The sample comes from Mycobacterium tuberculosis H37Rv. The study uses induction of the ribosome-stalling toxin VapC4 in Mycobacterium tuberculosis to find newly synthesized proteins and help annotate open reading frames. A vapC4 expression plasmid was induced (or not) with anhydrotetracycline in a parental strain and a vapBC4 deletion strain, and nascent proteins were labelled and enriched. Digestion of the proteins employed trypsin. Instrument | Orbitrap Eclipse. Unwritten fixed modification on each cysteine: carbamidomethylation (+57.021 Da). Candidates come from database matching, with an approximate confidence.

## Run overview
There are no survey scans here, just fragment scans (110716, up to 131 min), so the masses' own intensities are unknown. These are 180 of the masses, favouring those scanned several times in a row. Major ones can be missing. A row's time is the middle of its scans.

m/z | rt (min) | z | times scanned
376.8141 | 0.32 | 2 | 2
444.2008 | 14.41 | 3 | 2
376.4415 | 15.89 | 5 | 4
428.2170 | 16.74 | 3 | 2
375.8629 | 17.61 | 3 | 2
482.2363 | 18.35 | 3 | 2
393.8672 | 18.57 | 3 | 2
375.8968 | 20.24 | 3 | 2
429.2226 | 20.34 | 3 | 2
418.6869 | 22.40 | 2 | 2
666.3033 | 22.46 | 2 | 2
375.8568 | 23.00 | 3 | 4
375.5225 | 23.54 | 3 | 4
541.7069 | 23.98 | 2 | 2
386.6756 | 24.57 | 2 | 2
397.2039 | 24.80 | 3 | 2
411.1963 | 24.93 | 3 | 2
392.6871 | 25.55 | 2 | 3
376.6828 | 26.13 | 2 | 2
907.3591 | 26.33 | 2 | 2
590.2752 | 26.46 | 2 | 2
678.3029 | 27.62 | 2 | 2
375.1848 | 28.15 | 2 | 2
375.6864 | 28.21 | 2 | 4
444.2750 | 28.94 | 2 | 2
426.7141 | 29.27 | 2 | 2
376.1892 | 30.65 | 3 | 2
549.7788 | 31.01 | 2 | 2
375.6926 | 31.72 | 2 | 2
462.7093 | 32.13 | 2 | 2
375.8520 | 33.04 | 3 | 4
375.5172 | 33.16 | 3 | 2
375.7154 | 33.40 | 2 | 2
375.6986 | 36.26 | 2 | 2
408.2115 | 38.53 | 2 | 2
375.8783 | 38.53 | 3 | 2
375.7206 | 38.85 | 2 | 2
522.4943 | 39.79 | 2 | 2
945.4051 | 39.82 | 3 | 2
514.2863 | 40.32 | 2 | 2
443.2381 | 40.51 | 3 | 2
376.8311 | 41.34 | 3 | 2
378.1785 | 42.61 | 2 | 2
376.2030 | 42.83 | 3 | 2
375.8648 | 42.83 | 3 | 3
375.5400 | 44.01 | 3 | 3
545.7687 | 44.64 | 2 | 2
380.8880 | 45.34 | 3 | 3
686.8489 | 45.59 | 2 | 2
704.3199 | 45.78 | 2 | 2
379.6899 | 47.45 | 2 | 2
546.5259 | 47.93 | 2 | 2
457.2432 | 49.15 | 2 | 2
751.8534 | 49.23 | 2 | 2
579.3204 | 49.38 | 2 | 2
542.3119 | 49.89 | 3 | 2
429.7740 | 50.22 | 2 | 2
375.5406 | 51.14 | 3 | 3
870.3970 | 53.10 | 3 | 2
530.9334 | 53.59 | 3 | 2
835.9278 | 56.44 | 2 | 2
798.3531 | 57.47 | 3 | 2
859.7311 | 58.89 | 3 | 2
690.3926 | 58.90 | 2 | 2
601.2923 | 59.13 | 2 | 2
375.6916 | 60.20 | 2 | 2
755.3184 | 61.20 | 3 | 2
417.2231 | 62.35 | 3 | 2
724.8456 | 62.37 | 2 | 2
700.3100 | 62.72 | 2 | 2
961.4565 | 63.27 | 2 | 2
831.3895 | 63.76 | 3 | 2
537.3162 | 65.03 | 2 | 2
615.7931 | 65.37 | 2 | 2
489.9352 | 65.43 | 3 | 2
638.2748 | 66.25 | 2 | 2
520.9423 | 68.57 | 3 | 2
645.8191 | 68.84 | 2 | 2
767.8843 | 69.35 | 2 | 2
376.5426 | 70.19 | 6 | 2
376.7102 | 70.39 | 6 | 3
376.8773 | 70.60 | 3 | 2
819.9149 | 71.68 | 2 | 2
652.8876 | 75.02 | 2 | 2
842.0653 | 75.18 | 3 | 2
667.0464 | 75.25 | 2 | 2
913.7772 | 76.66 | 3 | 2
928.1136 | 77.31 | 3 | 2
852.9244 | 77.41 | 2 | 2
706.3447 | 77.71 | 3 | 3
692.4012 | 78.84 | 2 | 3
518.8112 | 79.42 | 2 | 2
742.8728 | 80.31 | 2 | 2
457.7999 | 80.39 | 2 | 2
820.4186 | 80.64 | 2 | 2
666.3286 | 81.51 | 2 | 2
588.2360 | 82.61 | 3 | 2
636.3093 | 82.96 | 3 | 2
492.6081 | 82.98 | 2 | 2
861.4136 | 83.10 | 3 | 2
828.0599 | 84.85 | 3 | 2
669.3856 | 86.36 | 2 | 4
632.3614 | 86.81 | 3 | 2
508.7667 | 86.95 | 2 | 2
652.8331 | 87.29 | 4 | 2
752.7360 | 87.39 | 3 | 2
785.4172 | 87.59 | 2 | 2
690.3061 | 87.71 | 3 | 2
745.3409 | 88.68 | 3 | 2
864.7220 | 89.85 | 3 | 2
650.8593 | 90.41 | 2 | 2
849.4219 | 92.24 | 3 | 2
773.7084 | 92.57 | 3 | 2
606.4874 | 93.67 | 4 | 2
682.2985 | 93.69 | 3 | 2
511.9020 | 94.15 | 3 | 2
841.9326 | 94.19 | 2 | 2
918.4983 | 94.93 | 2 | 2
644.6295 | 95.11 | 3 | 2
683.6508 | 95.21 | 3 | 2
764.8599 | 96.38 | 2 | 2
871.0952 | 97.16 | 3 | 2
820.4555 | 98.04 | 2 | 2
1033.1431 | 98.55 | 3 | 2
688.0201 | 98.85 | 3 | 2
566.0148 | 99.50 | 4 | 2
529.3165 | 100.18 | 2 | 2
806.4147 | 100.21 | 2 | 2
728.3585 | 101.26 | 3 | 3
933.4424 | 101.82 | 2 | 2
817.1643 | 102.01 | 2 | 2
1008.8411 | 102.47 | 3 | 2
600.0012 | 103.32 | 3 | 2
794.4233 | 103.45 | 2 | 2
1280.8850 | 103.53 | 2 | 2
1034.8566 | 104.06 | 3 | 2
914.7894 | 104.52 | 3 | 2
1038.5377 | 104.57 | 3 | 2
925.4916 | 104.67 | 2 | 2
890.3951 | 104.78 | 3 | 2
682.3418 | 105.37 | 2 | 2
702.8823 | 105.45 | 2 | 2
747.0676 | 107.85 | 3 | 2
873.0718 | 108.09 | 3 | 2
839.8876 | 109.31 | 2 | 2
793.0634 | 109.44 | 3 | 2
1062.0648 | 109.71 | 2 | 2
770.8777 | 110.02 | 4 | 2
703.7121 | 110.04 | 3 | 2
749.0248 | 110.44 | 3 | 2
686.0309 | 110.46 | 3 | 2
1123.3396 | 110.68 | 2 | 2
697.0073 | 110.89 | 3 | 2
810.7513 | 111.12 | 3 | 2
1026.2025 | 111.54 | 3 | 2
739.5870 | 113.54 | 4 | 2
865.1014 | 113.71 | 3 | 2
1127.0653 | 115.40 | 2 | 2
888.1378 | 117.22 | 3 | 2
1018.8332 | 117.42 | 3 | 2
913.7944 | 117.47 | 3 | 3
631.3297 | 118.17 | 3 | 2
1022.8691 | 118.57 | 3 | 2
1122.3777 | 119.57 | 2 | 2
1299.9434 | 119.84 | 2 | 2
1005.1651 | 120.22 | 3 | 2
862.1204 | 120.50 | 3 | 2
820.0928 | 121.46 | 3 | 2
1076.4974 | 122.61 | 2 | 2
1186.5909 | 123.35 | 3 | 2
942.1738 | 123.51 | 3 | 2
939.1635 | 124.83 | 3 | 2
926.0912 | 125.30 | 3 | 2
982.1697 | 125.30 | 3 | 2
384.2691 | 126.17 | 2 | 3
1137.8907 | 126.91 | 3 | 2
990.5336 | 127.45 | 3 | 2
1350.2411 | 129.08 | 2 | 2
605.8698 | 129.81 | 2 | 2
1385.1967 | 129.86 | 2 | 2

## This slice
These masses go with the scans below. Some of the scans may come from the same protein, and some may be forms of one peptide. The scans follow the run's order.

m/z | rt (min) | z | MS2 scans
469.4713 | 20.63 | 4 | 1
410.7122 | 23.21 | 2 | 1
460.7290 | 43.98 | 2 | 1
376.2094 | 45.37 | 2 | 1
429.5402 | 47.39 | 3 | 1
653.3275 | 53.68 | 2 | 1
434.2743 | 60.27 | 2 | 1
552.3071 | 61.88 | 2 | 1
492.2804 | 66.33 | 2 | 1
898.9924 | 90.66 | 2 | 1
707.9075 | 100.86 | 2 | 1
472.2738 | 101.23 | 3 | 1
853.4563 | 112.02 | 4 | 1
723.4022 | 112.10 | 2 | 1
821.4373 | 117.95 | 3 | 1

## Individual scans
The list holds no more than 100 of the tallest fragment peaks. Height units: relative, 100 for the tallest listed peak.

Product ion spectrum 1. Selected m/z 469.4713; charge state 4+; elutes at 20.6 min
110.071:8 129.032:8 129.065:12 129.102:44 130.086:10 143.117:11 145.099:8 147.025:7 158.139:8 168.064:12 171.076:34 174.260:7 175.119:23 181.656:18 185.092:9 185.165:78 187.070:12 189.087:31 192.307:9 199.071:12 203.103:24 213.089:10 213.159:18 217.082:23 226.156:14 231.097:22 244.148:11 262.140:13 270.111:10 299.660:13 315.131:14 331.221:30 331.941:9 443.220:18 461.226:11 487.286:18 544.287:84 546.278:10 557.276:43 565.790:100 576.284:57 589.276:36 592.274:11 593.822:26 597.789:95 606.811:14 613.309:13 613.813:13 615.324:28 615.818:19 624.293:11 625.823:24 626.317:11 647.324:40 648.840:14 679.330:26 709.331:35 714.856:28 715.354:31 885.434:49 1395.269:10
Best match: TDTEADQTKPGDEPKKD, probability 0.90
Protein: Probable conserved transmembrane protein (Rv2536, P95017)
Fragment ions: 189.087 a2, 199.071 b2-18, 217.082 b2, 244.148 y4(2+), 262.140 y2, 299.660 y5-18(2+), 443.220 y8(2+), 487.286 y4, 613.309 y11-17(2+), 613.813 y11-17(2+) 13C, 679.330 y12(2+), 714.856 y13(2+), 715.354 y13(2+) 13C, 885.434 y8

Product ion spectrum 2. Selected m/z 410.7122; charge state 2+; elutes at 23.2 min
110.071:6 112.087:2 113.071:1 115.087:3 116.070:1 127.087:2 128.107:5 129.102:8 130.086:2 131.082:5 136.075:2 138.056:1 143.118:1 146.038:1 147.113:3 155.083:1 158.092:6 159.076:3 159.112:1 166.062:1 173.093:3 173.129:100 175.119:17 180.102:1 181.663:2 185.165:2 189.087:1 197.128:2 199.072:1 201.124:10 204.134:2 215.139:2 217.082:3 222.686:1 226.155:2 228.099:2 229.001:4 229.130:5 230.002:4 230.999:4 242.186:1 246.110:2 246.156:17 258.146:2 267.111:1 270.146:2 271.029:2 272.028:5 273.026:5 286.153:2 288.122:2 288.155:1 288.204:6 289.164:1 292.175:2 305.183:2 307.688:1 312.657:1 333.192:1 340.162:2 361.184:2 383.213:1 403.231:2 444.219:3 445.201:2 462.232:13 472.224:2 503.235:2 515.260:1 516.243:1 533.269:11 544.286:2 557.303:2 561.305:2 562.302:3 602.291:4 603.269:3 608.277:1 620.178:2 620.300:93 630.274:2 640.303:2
Best match: SISASEAR, probability 0.99
Protein: Antitoxin RelJ (relJ, P9WF25)
Fragment ions: 112.087 imm(R-17), 131.082 SA-28 internal, 158.092 y1-17, 159.076 SA internal, 173.129 a2, 175.119 y1, 189.087 SE-28 internal, 199.072 SE-18 internal, 201.124 b2, 217.082 SE internal, 228.099 SAS-18 internal, 229.130 y2-17, 246.110 SAS internal, 246.156 y2, 270.146 b3-18, 288.122 ASE internal, 288.155 b3, 444.219 y4-18, 445.201 y4-17, 462.232 y4, 515.260 y5-18, 516.243 y5-17, 533.269 y5, 602.291 y6-18, 603.269 y6-17, 620.300 y6

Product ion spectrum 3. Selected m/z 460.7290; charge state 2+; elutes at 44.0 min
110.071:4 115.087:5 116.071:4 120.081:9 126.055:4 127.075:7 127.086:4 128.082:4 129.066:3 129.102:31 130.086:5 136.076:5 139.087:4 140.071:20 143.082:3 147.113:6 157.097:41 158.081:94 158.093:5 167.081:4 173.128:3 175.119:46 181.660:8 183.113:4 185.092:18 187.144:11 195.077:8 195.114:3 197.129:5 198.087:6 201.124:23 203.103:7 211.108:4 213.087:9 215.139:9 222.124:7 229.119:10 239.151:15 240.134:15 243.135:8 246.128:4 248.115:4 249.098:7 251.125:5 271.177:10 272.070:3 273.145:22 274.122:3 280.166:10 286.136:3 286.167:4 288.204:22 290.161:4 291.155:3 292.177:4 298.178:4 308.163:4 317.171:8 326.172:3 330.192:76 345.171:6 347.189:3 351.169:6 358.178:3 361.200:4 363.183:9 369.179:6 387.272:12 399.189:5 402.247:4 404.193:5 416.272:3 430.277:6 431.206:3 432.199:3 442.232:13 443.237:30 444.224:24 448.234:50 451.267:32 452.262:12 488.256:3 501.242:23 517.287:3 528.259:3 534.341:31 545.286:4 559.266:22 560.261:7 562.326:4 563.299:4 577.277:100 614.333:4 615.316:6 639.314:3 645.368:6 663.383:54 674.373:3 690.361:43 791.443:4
Best match: ETIECLR, probability 0.98
Protein: Hypothetical oxidoreductase (Rv3093c, O05772)
Fragment ions: 158.093 y1-17, 175.119 y1, 203.103 a2, 213.087 b2-18, 271.177 y2-17, 288.204 y2, 326.172 b3-18, 431.206 y3-17, 448.234 y3, 559.266 y4-18, 577.277 y4, 690.361 y5

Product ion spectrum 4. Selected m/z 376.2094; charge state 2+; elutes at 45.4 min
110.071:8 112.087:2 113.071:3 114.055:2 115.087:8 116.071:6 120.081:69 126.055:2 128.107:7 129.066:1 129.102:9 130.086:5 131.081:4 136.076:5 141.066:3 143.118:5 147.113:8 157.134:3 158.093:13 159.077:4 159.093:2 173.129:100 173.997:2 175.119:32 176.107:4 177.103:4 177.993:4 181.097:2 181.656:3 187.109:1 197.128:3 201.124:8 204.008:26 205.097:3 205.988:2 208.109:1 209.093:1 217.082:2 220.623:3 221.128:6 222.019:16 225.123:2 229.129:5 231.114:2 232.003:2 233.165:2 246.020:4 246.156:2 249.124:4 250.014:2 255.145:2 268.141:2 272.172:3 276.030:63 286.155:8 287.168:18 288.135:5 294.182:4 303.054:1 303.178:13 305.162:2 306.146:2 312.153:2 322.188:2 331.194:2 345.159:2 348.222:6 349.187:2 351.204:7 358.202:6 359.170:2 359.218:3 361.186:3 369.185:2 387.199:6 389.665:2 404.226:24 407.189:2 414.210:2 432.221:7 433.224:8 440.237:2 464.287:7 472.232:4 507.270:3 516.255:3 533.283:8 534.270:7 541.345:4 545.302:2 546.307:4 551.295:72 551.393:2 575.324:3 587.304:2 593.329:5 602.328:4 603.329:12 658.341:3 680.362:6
Best match: SIFTGAR, probability 0.85
Protein: Hypothetical oxidoreductase (Rv3093c, O05772)
Fragment ions: 112.087 imm(R-17), 120.081 imm(F), 129.066 GA internal, 158.093 y1-17, 173.129 a2, 175.119 y1, 201.124 b2, 221.128 FT-28 internal, 229.129 y2-17, 231.114 FT-18 internal, 246.156 y2, 249.124 FT internal, 286.155 y3-17, 288.135 FTG-18 internal, 303.178 y3, 306.146 FTG internal, 387.199 y4-17, 404.226 y4, 533.283 y5-18, 534.270 y5-17, 551.295 y5
Probably mixed in: ASELGFK (2+, m/z 376.20): 147.113 y1, 159.077 b2, 294.182 y2, 351.204 y3, 464.287 y4, 593.329 y5, 680.362 y6

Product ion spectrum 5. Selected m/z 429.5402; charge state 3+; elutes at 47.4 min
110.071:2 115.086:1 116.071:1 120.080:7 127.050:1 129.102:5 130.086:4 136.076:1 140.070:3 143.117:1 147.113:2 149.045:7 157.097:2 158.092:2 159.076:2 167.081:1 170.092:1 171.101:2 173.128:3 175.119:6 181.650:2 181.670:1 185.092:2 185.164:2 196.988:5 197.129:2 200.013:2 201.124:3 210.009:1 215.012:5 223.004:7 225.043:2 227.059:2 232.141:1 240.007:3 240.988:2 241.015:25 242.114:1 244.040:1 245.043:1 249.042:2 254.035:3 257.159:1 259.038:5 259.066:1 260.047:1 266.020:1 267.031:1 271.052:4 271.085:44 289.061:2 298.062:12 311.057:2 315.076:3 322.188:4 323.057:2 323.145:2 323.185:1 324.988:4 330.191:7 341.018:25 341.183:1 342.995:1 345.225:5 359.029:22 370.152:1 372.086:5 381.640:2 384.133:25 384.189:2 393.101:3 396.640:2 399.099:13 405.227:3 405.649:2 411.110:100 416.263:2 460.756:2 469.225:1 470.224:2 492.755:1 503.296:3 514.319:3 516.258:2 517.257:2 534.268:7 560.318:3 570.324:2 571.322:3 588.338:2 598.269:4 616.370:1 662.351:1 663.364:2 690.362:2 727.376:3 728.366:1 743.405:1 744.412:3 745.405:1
Best match: GQHFCPGSALGR, probability 0.90
Protein: Mycocyclosin synthase (cyp121, P9WPP7)
Fragment ions: 110.071 imm(H), 120.080 imm(F), 158.092 a2, 175.119 y1, 232.141 y2, 323.145 b3, 345.225 y3, 416.263 y4, 470.224 b4, 503.296 y5, 560.318 y6

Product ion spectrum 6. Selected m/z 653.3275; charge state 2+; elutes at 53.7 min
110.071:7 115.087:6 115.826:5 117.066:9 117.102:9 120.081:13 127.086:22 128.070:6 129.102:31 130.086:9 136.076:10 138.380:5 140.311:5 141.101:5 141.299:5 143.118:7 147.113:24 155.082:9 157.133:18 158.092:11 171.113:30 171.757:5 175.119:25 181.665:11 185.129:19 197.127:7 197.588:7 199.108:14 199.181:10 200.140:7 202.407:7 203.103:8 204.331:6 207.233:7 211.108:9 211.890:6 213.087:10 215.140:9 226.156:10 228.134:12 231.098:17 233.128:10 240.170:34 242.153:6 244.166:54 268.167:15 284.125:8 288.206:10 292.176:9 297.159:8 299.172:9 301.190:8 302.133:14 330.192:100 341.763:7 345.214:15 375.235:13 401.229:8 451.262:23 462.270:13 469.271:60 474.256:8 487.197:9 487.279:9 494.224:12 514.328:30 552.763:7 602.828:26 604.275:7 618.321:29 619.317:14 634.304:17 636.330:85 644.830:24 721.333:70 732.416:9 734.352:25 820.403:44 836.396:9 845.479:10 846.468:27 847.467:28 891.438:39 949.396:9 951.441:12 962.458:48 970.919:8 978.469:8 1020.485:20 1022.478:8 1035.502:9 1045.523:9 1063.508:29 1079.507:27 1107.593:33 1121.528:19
Best match: LATEAVSAMQER, probability 0.99
Protein: Uncharacterized protein Rv2242 (Rv2242, P9WPH5)
Fragment ions: 157.133 a2, 158.092 y1-17, 175.119 y1, 185.129 b2, 268.167 b3-18, 552.763 y10-17(2+), 634.304 y5, 721.333 y6, 820.403 y7, 891.438 y8, 1020.485 y9, 1121.528 y10

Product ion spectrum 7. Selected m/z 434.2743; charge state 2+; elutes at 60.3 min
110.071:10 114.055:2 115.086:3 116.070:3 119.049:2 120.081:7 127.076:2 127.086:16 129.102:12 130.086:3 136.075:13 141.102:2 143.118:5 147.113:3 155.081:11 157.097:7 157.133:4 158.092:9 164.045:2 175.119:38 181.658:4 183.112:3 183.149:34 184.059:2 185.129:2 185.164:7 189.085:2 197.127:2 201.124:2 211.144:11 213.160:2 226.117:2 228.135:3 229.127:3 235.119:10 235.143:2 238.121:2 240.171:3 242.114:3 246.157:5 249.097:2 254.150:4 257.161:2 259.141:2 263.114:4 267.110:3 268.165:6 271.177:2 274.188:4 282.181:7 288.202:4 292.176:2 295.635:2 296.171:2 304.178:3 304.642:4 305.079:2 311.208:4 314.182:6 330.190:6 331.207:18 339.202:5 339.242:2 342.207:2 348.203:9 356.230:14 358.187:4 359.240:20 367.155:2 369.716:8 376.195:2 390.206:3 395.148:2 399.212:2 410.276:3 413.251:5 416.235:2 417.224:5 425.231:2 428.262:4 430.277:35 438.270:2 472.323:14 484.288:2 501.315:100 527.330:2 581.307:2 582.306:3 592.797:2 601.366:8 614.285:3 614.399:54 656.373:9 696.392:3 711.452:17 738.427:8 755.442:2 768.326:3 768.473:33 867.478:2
Best match: VGPLAVGVR, probability 0.99
Protein: Hypothetical oxidoreductase (Rv3093c, O05772)
Fragment ions: 127.086 GP-28 internal, 129.102 a2, 155.081 GP internal, 157.097 b2, 157.133 LA-28 internal, 158.092 y1-17, 175.119 y1, 183.149 PL-28 internal, 185.129 LA internal, 211.144 PL internal, 228.135 AVG internal, 254.150 b3, 257.161 y2-17, 268.165 GPL internal, 274.188 y2, 282.181 PLA internal, 314.182 y3-17, 331.207 y3, 339.202 GPLA internal, 356.230 y7(2+), 410.276 a5, 413.251 y4-17, 430.277 y4, 438.270 b5, 484.288 y5-17, 501.315 y5, 614.399 y6, 711.452 y7, 768.473 y8

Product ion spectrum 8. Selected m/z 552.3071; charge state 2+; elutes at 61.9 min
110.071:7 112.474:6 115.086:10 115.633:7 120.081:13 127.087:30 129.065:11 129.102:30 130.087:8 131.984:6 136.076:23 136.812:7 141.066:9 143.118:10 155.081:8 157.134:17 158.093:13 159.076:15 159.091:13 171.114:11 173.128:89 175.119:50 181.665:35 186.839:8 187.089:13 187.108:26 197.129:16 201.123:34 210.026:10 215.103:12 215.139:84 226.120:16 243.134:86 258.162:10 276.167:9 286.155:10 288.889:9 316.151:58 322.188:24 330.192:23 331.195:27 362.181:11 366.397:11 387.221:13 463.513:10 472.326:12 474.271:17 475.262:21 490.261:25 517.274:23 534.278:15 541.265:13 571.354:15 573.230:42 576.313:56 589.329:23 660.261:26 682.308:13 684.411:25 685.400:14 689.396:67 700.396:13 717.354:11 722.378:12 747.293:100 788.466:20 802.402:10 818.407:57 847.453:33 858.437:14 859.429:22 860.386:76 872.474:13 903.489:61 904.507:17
Best match: SLDVLTAQTR, probability 0.99
Protein: Galactofuranosyltransferase GlfT1 (glfT1, P9WMX3)
Fragment ions: 158.093 y1-17, 173.128 a2, 175.119 y1, 201.123 b2, 276.167 y2, 316.151 b3, 475.262 y4, 576.313 y5, 689.396 y6, 700.396 b7, 788.466 y7, 903.489 y8

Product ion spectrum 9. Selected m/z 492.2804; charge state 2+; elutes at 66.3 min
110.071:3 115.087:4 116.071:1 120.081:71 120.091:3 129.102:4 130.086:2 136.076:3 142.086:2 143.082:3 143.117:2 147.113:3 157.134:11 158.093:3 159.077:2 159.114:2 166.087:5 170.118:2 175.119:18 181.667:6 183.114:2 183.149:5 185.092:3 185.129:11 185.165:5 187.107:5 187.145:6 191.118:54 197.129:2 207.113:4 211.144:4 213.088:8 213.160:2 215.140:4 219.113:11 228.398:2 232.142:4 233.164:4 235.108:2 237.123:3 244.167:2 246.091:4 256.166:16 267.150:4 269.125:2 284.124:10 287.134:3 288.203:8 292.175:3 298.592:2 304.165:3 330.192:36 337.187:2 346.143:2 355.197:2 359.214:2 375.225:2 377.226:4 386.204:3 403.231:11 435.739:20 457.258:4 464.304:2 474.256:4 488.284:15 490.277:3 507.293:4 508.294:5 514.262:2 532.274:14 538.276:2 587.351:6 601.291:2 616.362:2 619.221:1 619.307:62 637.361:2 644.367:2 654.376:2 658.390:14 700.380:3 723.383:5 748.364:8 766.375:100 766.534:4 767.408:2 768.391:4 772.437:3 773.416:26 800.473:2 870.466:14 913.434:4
Best match: IPDAVAELR, probability 0.99
Protein: Mycocyclosin synthase (cyp121, P9WPP7)
Fragment ions: 158.093 y1-17, 175.119 y1, 183.149 a2, 211.144 b2, 288.203 y2, 435.739 y8(2+), 488.284 y4, 587.351 y5, 658.390 y6, 773.416 y7, 870.466 y8

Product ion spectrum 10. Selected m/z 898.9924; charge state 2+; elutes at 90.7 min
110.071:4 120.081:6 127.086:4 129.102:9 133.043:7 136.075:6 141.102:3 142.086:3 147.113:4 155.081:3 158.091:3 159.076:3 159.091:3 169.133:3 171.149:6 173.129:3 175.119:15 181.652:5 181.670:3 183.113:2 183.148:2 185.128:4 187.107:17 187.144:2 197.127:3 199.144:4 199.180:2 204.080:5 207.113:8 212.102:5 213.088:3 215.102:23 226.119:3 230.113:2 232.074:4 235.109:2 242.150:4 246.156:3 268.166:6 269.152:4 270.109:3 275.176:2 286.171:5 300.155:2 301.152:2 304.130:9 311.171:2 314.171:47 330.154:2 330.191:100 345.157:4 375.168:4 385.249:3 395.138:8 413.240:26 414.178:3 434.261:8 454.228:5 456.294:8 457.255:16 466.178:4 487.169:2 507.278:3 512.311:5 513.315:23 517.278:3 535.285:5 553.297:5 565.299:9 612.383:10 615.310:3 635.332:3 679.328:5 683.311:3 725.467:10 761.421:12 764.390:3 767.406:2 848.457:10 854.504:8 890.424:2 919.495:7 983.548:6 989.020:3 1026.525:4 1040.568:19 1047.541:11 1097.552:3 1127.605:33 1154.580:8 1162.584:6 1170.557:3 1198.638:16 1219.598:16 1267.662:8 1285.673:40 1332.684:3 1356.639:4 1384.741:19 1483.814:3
Best match: DVVVVSASGEEIVGPIAR, probability 0.99
Protein: Probable phosphatase Rv3661 (Rv3661, P9WGJ1)
Fragment ions: 127.086 GP-28 internal, 155.081 GP internal, 158.091 y1-17, 159.076 SA internal, 171.149 VV-28 internal, 175.119 y1, 185.128 IA internal, 187.107 a2, 199.144 VV internal, 215.102 b2, 246.156 y2, 268.166 GPI internal, 314.171 b3, 413.240 b4, 456.294 y4, 512.311 b5, 513.315 y5, 612.383 y6, 725.467 y7, 854.504 y8, 983.548 y9, 1040.568 y10, 1127.605 y11, 1198.638 y12, 1267.662 y13-18, 1285.673 y13, 1384.741 y14, 1483.814 y15
Probably mixed in: SFCALGDGAASPVMSSIK (2+, m/z 899.43): 147.113 y1, 235.109 b2, 395.138 b3, 434.261 y4, 466.178 b4, 565.299 y5, 761.421 y7, 848.457 y8, 919.495 y9, 1162.584 y12, 1219.598 y13, 1332.684 y14

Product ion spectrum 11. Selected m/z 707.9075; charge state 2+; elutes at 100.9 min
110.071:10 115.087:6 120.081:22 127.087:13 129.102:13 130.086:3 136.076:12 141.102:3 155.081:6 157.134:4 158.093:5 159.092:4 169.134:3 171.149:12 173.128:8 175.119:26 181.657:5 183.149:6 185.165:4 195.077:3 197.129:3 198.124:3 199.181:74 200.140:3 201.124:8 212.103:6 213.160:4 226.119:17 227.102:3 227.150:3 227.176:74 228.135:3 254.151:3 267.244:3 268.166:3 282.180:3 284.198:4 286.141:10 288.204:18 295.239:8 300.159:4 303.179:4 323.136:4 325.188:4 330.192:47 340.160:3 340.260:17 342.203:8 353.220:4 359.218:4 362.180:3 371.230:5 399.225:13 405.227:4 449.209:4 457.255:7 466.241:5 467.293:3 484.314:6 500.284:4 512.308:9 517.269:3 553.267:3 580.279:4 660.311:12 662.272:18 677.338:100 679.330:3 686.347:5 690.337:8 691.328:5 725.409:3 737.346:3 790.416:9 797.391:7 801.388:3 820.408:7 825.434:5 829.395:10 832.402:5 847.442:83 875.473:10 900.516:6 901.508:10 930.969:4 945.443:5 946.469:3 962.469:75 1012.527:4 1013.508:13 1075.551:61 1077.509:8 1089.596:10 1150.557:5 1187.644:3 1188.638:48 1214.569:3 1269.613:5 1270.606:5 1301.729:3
Best match: ILLLDGLPNYQR, probability 0.99
Protein: Bacterioferritin BfrA (bfr, P9WPQ9)
Fragment ions: 136.076 imm(Y), 158.093 y1-17, 175.119 y1, 199.181 a2, 212.103 PN internal, 227.176 b2, 268.166 GLP internal, 286.141 LDG internal, 303.179 y2, 325.188 LPN internal, 340.260 b3, 342.203 LLD internal, 399.225 LLDG internal, 466.241 y3, 580.279 y4, 660.311 y5-17, 677.338 y5, 790.416 y6, 847.442 y7, 945.443 y8-17, 962.469 y8, 1075.551 y9, 1188.638 y10, 1301.729 y11

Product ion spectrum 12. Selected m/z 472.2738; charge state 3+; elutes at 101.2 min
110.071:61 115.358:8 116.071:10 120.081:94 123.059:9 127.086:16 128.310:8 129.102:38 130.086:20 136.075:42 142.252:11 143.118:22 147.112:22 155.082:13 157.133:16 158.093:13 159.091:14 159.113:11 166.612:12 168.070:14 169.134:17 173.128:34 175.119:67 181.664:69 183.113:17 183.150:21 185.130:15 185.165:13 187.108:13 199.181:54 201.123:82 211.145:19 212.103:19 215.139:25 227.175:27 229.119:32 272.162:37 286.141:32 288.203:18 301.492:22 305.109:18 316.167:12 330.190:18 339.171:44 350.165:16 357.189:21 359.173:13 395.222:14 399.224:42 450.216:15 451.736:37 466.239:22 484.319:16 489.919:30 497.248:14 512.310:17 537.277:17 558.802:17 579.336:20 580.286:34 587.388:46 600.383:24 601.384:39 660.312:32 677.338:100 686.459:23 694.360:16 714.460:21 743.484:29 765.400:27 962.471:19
Same neutral mass as scan 11, in a different charge state and at about the same time. Shared peaks include that scan's b2, y1, y3, y4, y5 and y8.
Best match: ILLLDGLPNYQR, probability 0.99
Protein: Bacterioferritin BfrA (bfr, P9WPQ9)
Fragment ions: 136.075 imm(Y), 158.093 y1-17, 175.119 y1, 199.181 a2, 227.175 b2, 286.141 LDG internal, 339.171 y5(2+), 399.224 LLDG internal, 466.239 y3, 580.286 y4, 660.312 y5-17, 677.338 y5, 962.471 y8

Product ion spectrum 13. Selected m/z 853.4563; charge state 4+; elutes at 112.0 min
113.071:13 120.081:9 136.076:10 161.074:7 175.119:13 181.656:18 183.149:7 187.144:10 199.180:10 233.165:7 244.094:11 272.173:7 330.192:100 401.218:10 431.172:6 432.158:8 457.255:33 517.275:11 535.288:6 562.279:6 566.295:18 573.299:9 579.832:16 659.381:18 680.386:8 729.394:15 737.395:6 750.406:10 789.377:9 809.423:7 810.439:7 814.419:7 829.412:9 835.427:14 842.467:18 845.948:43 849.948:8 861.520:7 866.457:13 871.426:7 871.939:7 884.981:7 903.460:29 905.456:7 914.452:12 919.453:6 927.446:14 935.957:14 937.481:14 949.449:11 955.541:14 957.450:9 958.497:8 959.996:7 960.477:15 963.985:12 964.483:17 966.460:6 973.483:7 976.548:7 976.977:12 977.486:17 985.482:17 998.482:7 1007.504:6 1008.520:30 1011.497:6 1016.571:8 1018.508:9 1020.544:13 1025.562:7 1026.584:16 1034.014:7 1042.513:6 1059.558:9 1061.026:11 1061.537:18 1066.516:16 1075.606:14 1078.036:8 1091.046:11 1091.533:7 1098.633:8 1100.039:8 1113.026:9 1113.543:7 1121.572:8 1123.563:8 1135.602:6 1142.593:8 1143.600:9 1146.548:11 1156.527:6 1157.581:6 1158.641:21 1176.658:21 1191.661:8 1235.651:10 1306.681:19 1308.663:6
Best match: ILELHPTATVTISDLDPTSVANIAAGELGTHPR with an M+1 precursor, probability 0.90
Protein: Conserved protein (Rv1978, O53979)
Fragment ions: 175.119 y1, 199.180 a2, 272.173 y2, 579.832 b11-18(2+), 680.386 y6, 737.395 b14-18(2+), 809.423 y7, 845.948 y17(2+), 866.457 y8, 903.460 y18(2+), 937.481 y9, 959.996 y19(2+), 976.548 b9, 1008.520 y10, 1061.026 y21(2+), 1075.606 b10, 1158.641 b11-18, 1176.658 b11, 1235.651 y12, 1306.681 y13

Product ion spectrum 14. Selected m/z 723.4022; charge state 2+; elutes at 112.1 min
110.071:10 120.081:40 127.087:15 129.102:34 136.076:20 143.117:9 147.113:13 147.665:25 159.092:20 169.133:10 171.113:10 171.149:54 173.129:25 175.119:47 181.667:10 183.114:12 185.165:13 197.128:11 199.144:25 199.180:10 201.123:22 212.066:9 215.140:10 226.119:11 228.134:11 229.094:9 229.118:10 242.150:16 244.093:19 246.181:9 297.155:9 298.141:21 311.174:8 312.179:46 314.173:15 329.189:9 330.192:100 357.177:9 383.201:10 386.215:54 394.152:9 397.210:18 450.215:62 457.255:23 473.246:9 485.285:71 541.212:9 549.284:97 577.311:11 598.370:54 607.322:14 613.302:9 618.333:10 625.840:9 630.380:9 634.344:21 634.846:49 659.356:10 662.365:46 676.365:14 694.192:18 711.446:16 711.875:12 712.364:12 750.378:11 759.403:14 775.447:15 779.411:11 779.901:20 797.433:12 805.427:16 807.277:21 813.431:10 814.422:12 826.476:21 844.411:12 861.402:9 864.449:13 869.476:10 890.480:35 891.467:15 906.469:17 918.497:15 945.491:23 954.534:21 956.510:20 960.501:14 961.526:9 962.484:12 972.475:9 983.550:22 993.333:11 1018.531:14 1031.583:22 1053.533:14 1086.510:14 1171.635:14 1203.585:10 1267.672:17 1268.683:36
Best match: [+42.0106]-TATVLLEVPFSAR, probability 0.90
Protein: Mycocyclosin synthase (cyp121, P9WPP7)
Fragment ions: 120.081 imm(F), 175.119 y1, 298.141 b3-18, 397.210 b4-18, 577.311 y5, 659.356 y6-17, 676.365 y6, 805.427 y7, 918.497 y8, 1031.583 y9

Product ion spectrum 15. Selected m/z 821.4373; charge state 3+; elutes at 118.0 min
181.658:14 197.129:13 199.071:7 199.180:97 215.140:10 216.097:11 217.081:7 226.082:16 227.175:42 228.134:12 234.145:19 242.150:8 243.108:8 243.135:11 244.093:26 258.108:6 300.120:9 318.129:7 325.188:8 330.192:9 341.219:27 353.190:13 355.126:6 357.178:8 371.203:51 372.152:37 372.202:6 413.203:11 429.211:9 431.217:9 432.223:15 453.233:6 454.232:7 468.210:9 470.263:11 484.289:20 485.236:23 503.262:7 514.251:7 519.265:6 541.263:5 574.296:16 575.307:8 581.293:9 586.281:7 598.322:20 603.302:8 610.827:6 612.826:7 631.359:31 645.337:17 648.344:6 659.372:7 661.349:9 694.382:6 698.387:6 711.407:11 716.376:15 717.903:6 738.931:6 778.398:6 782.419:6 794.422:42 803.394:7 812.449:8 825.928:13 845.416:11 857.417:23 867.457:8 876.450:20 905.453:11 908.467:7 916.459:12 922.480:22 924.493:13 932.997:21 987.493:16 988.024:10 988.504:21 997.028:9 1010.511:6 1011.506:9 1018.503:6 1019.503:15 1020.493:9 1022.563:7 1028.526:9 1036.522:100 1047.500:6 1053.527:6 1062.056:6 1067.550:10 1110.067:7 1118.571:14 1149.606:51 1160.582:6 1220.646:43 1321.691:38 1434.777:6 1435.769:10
Best match: LLNEQLTSELTAINQYFLHSK, probability 0.99
Protein: Bacterioferritin BfrA (bfr, P9WPQ9)
Fragment ions: 197.129 LT-18 internal, 199.071 SE-18 internal, 199.180 a2, 215.140 LT internal, 216.097 NE-28 internal, 217.081 SE internal, 226.082 NE-18 internal, 227.175 b2, 228.134 LN internal, 234.145 y2, 242.150 QL internal, 243.108 NQ internal, 243.135 EL internal, 244.093 NE internal, 258.108 EQ internal, 300.120 TSE-18 internal, 318.129 TSE internal, 341.219 b3, 353.190 y3-18, 357.178 LNE internal, 371.203 y3, 372.152 NEQ internal, 431.217 LTSE internal, 453.233 b4-17, 470.263 b4, 484.289 y4, 485.236 LNEQ internal, 575.307 y9(2+), 581.293 b5-17, 598.322 b5, 610.827 y10(2+), 631.359 y5, 661.349 y11(2+), 694.382 b6-17, 711.407 b6, 782.419 y13(2+), 794.422 y6, 812.449 b7, 825.928 y14(2+), 867.457 y15-18(2+), 876.450 y15(2+), 905.453 y7-17, 922.480 y7, 924.493 y16-17(2+), 932.997 y16(2+), 988.024 y17-18(2+), 988.504 y17-17(2+), 997.028 y17(2+), 1010.511 b9-18, 1011.506 b9-17, 1018.503 y8-18, 1019.503 y8-17, 1028.526 b9, 1036.522 y8, 1110.067 y19-17(2+), 1118.571 y19(2+), 1149.606 y9, 1220.646 y10, 1321.691 y11, 1434.777 y12, 1435.769 y12 13C

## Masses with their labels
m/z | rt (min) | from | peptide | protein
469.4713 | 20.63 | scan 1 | TDTEADQTKPGDEPKKD | Probable conserved transmembrane protein (P95017)
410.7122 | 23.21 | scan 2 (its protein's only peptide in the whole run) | SISASEAR | relJ (rests on one peptide)
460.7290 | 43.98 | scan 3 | ETIECLR | Hypothetical oxidoreductase (O05772)
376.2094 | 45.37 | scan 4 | SIFTGAR | Hypothetical oxidoreductase (O05772)
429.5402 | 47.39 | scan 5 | GQHFCPGSALGR | cyp121
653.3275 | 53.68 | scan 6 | LATEAVSAMQER | Rv2242
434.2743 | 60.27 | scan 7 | VGPLAVGVR | Hypothetical oxidoreductase (O05772)
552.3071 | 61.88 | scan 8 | SLDVLTAQTR | glfT1
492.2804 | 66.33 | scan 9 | IPDAVAELR | cyp121
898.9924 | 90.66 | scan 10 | DVVVVSASGEEIVGPIAR | Rv3661
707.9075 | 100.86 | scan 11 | ILLLDGLPNYQR | bfr
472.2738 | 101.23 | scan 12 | ILLLDGLPNYQR | bfr
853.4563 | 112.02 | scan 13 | ILELHPTATVTISDLDPTSVANIAAGELGTHPR with an M+1 precursor | Conserved protein (O53979)
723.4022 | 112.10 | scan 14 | [+42.0106]-TATVLLEVPFSAR | cyp121
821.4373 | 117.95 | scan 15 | LLNEQLTSELTAINQYFLHSK | bfr

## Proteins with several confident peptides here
- Scans 3, 4 and 7: 3 peptides of Hypothetical oxidoreductase (Rv3093c, O05772). These scans cover residues 62-70 and 119-132 of its 334 residues.
- Scans 5, 9 and 14: 3 peptides of Mycocyclosin synthase (cyp121, P9WPP7). These scans cover residues 2-14, 18-26 and 341-352 of its 396 residues.
- Scans 11, 12 and 15: 2 peptides of Bacterioferritin BfrA (bfr, P9WPQ9). These scans cover residues 10-30 and 62-73 of its 159 residues.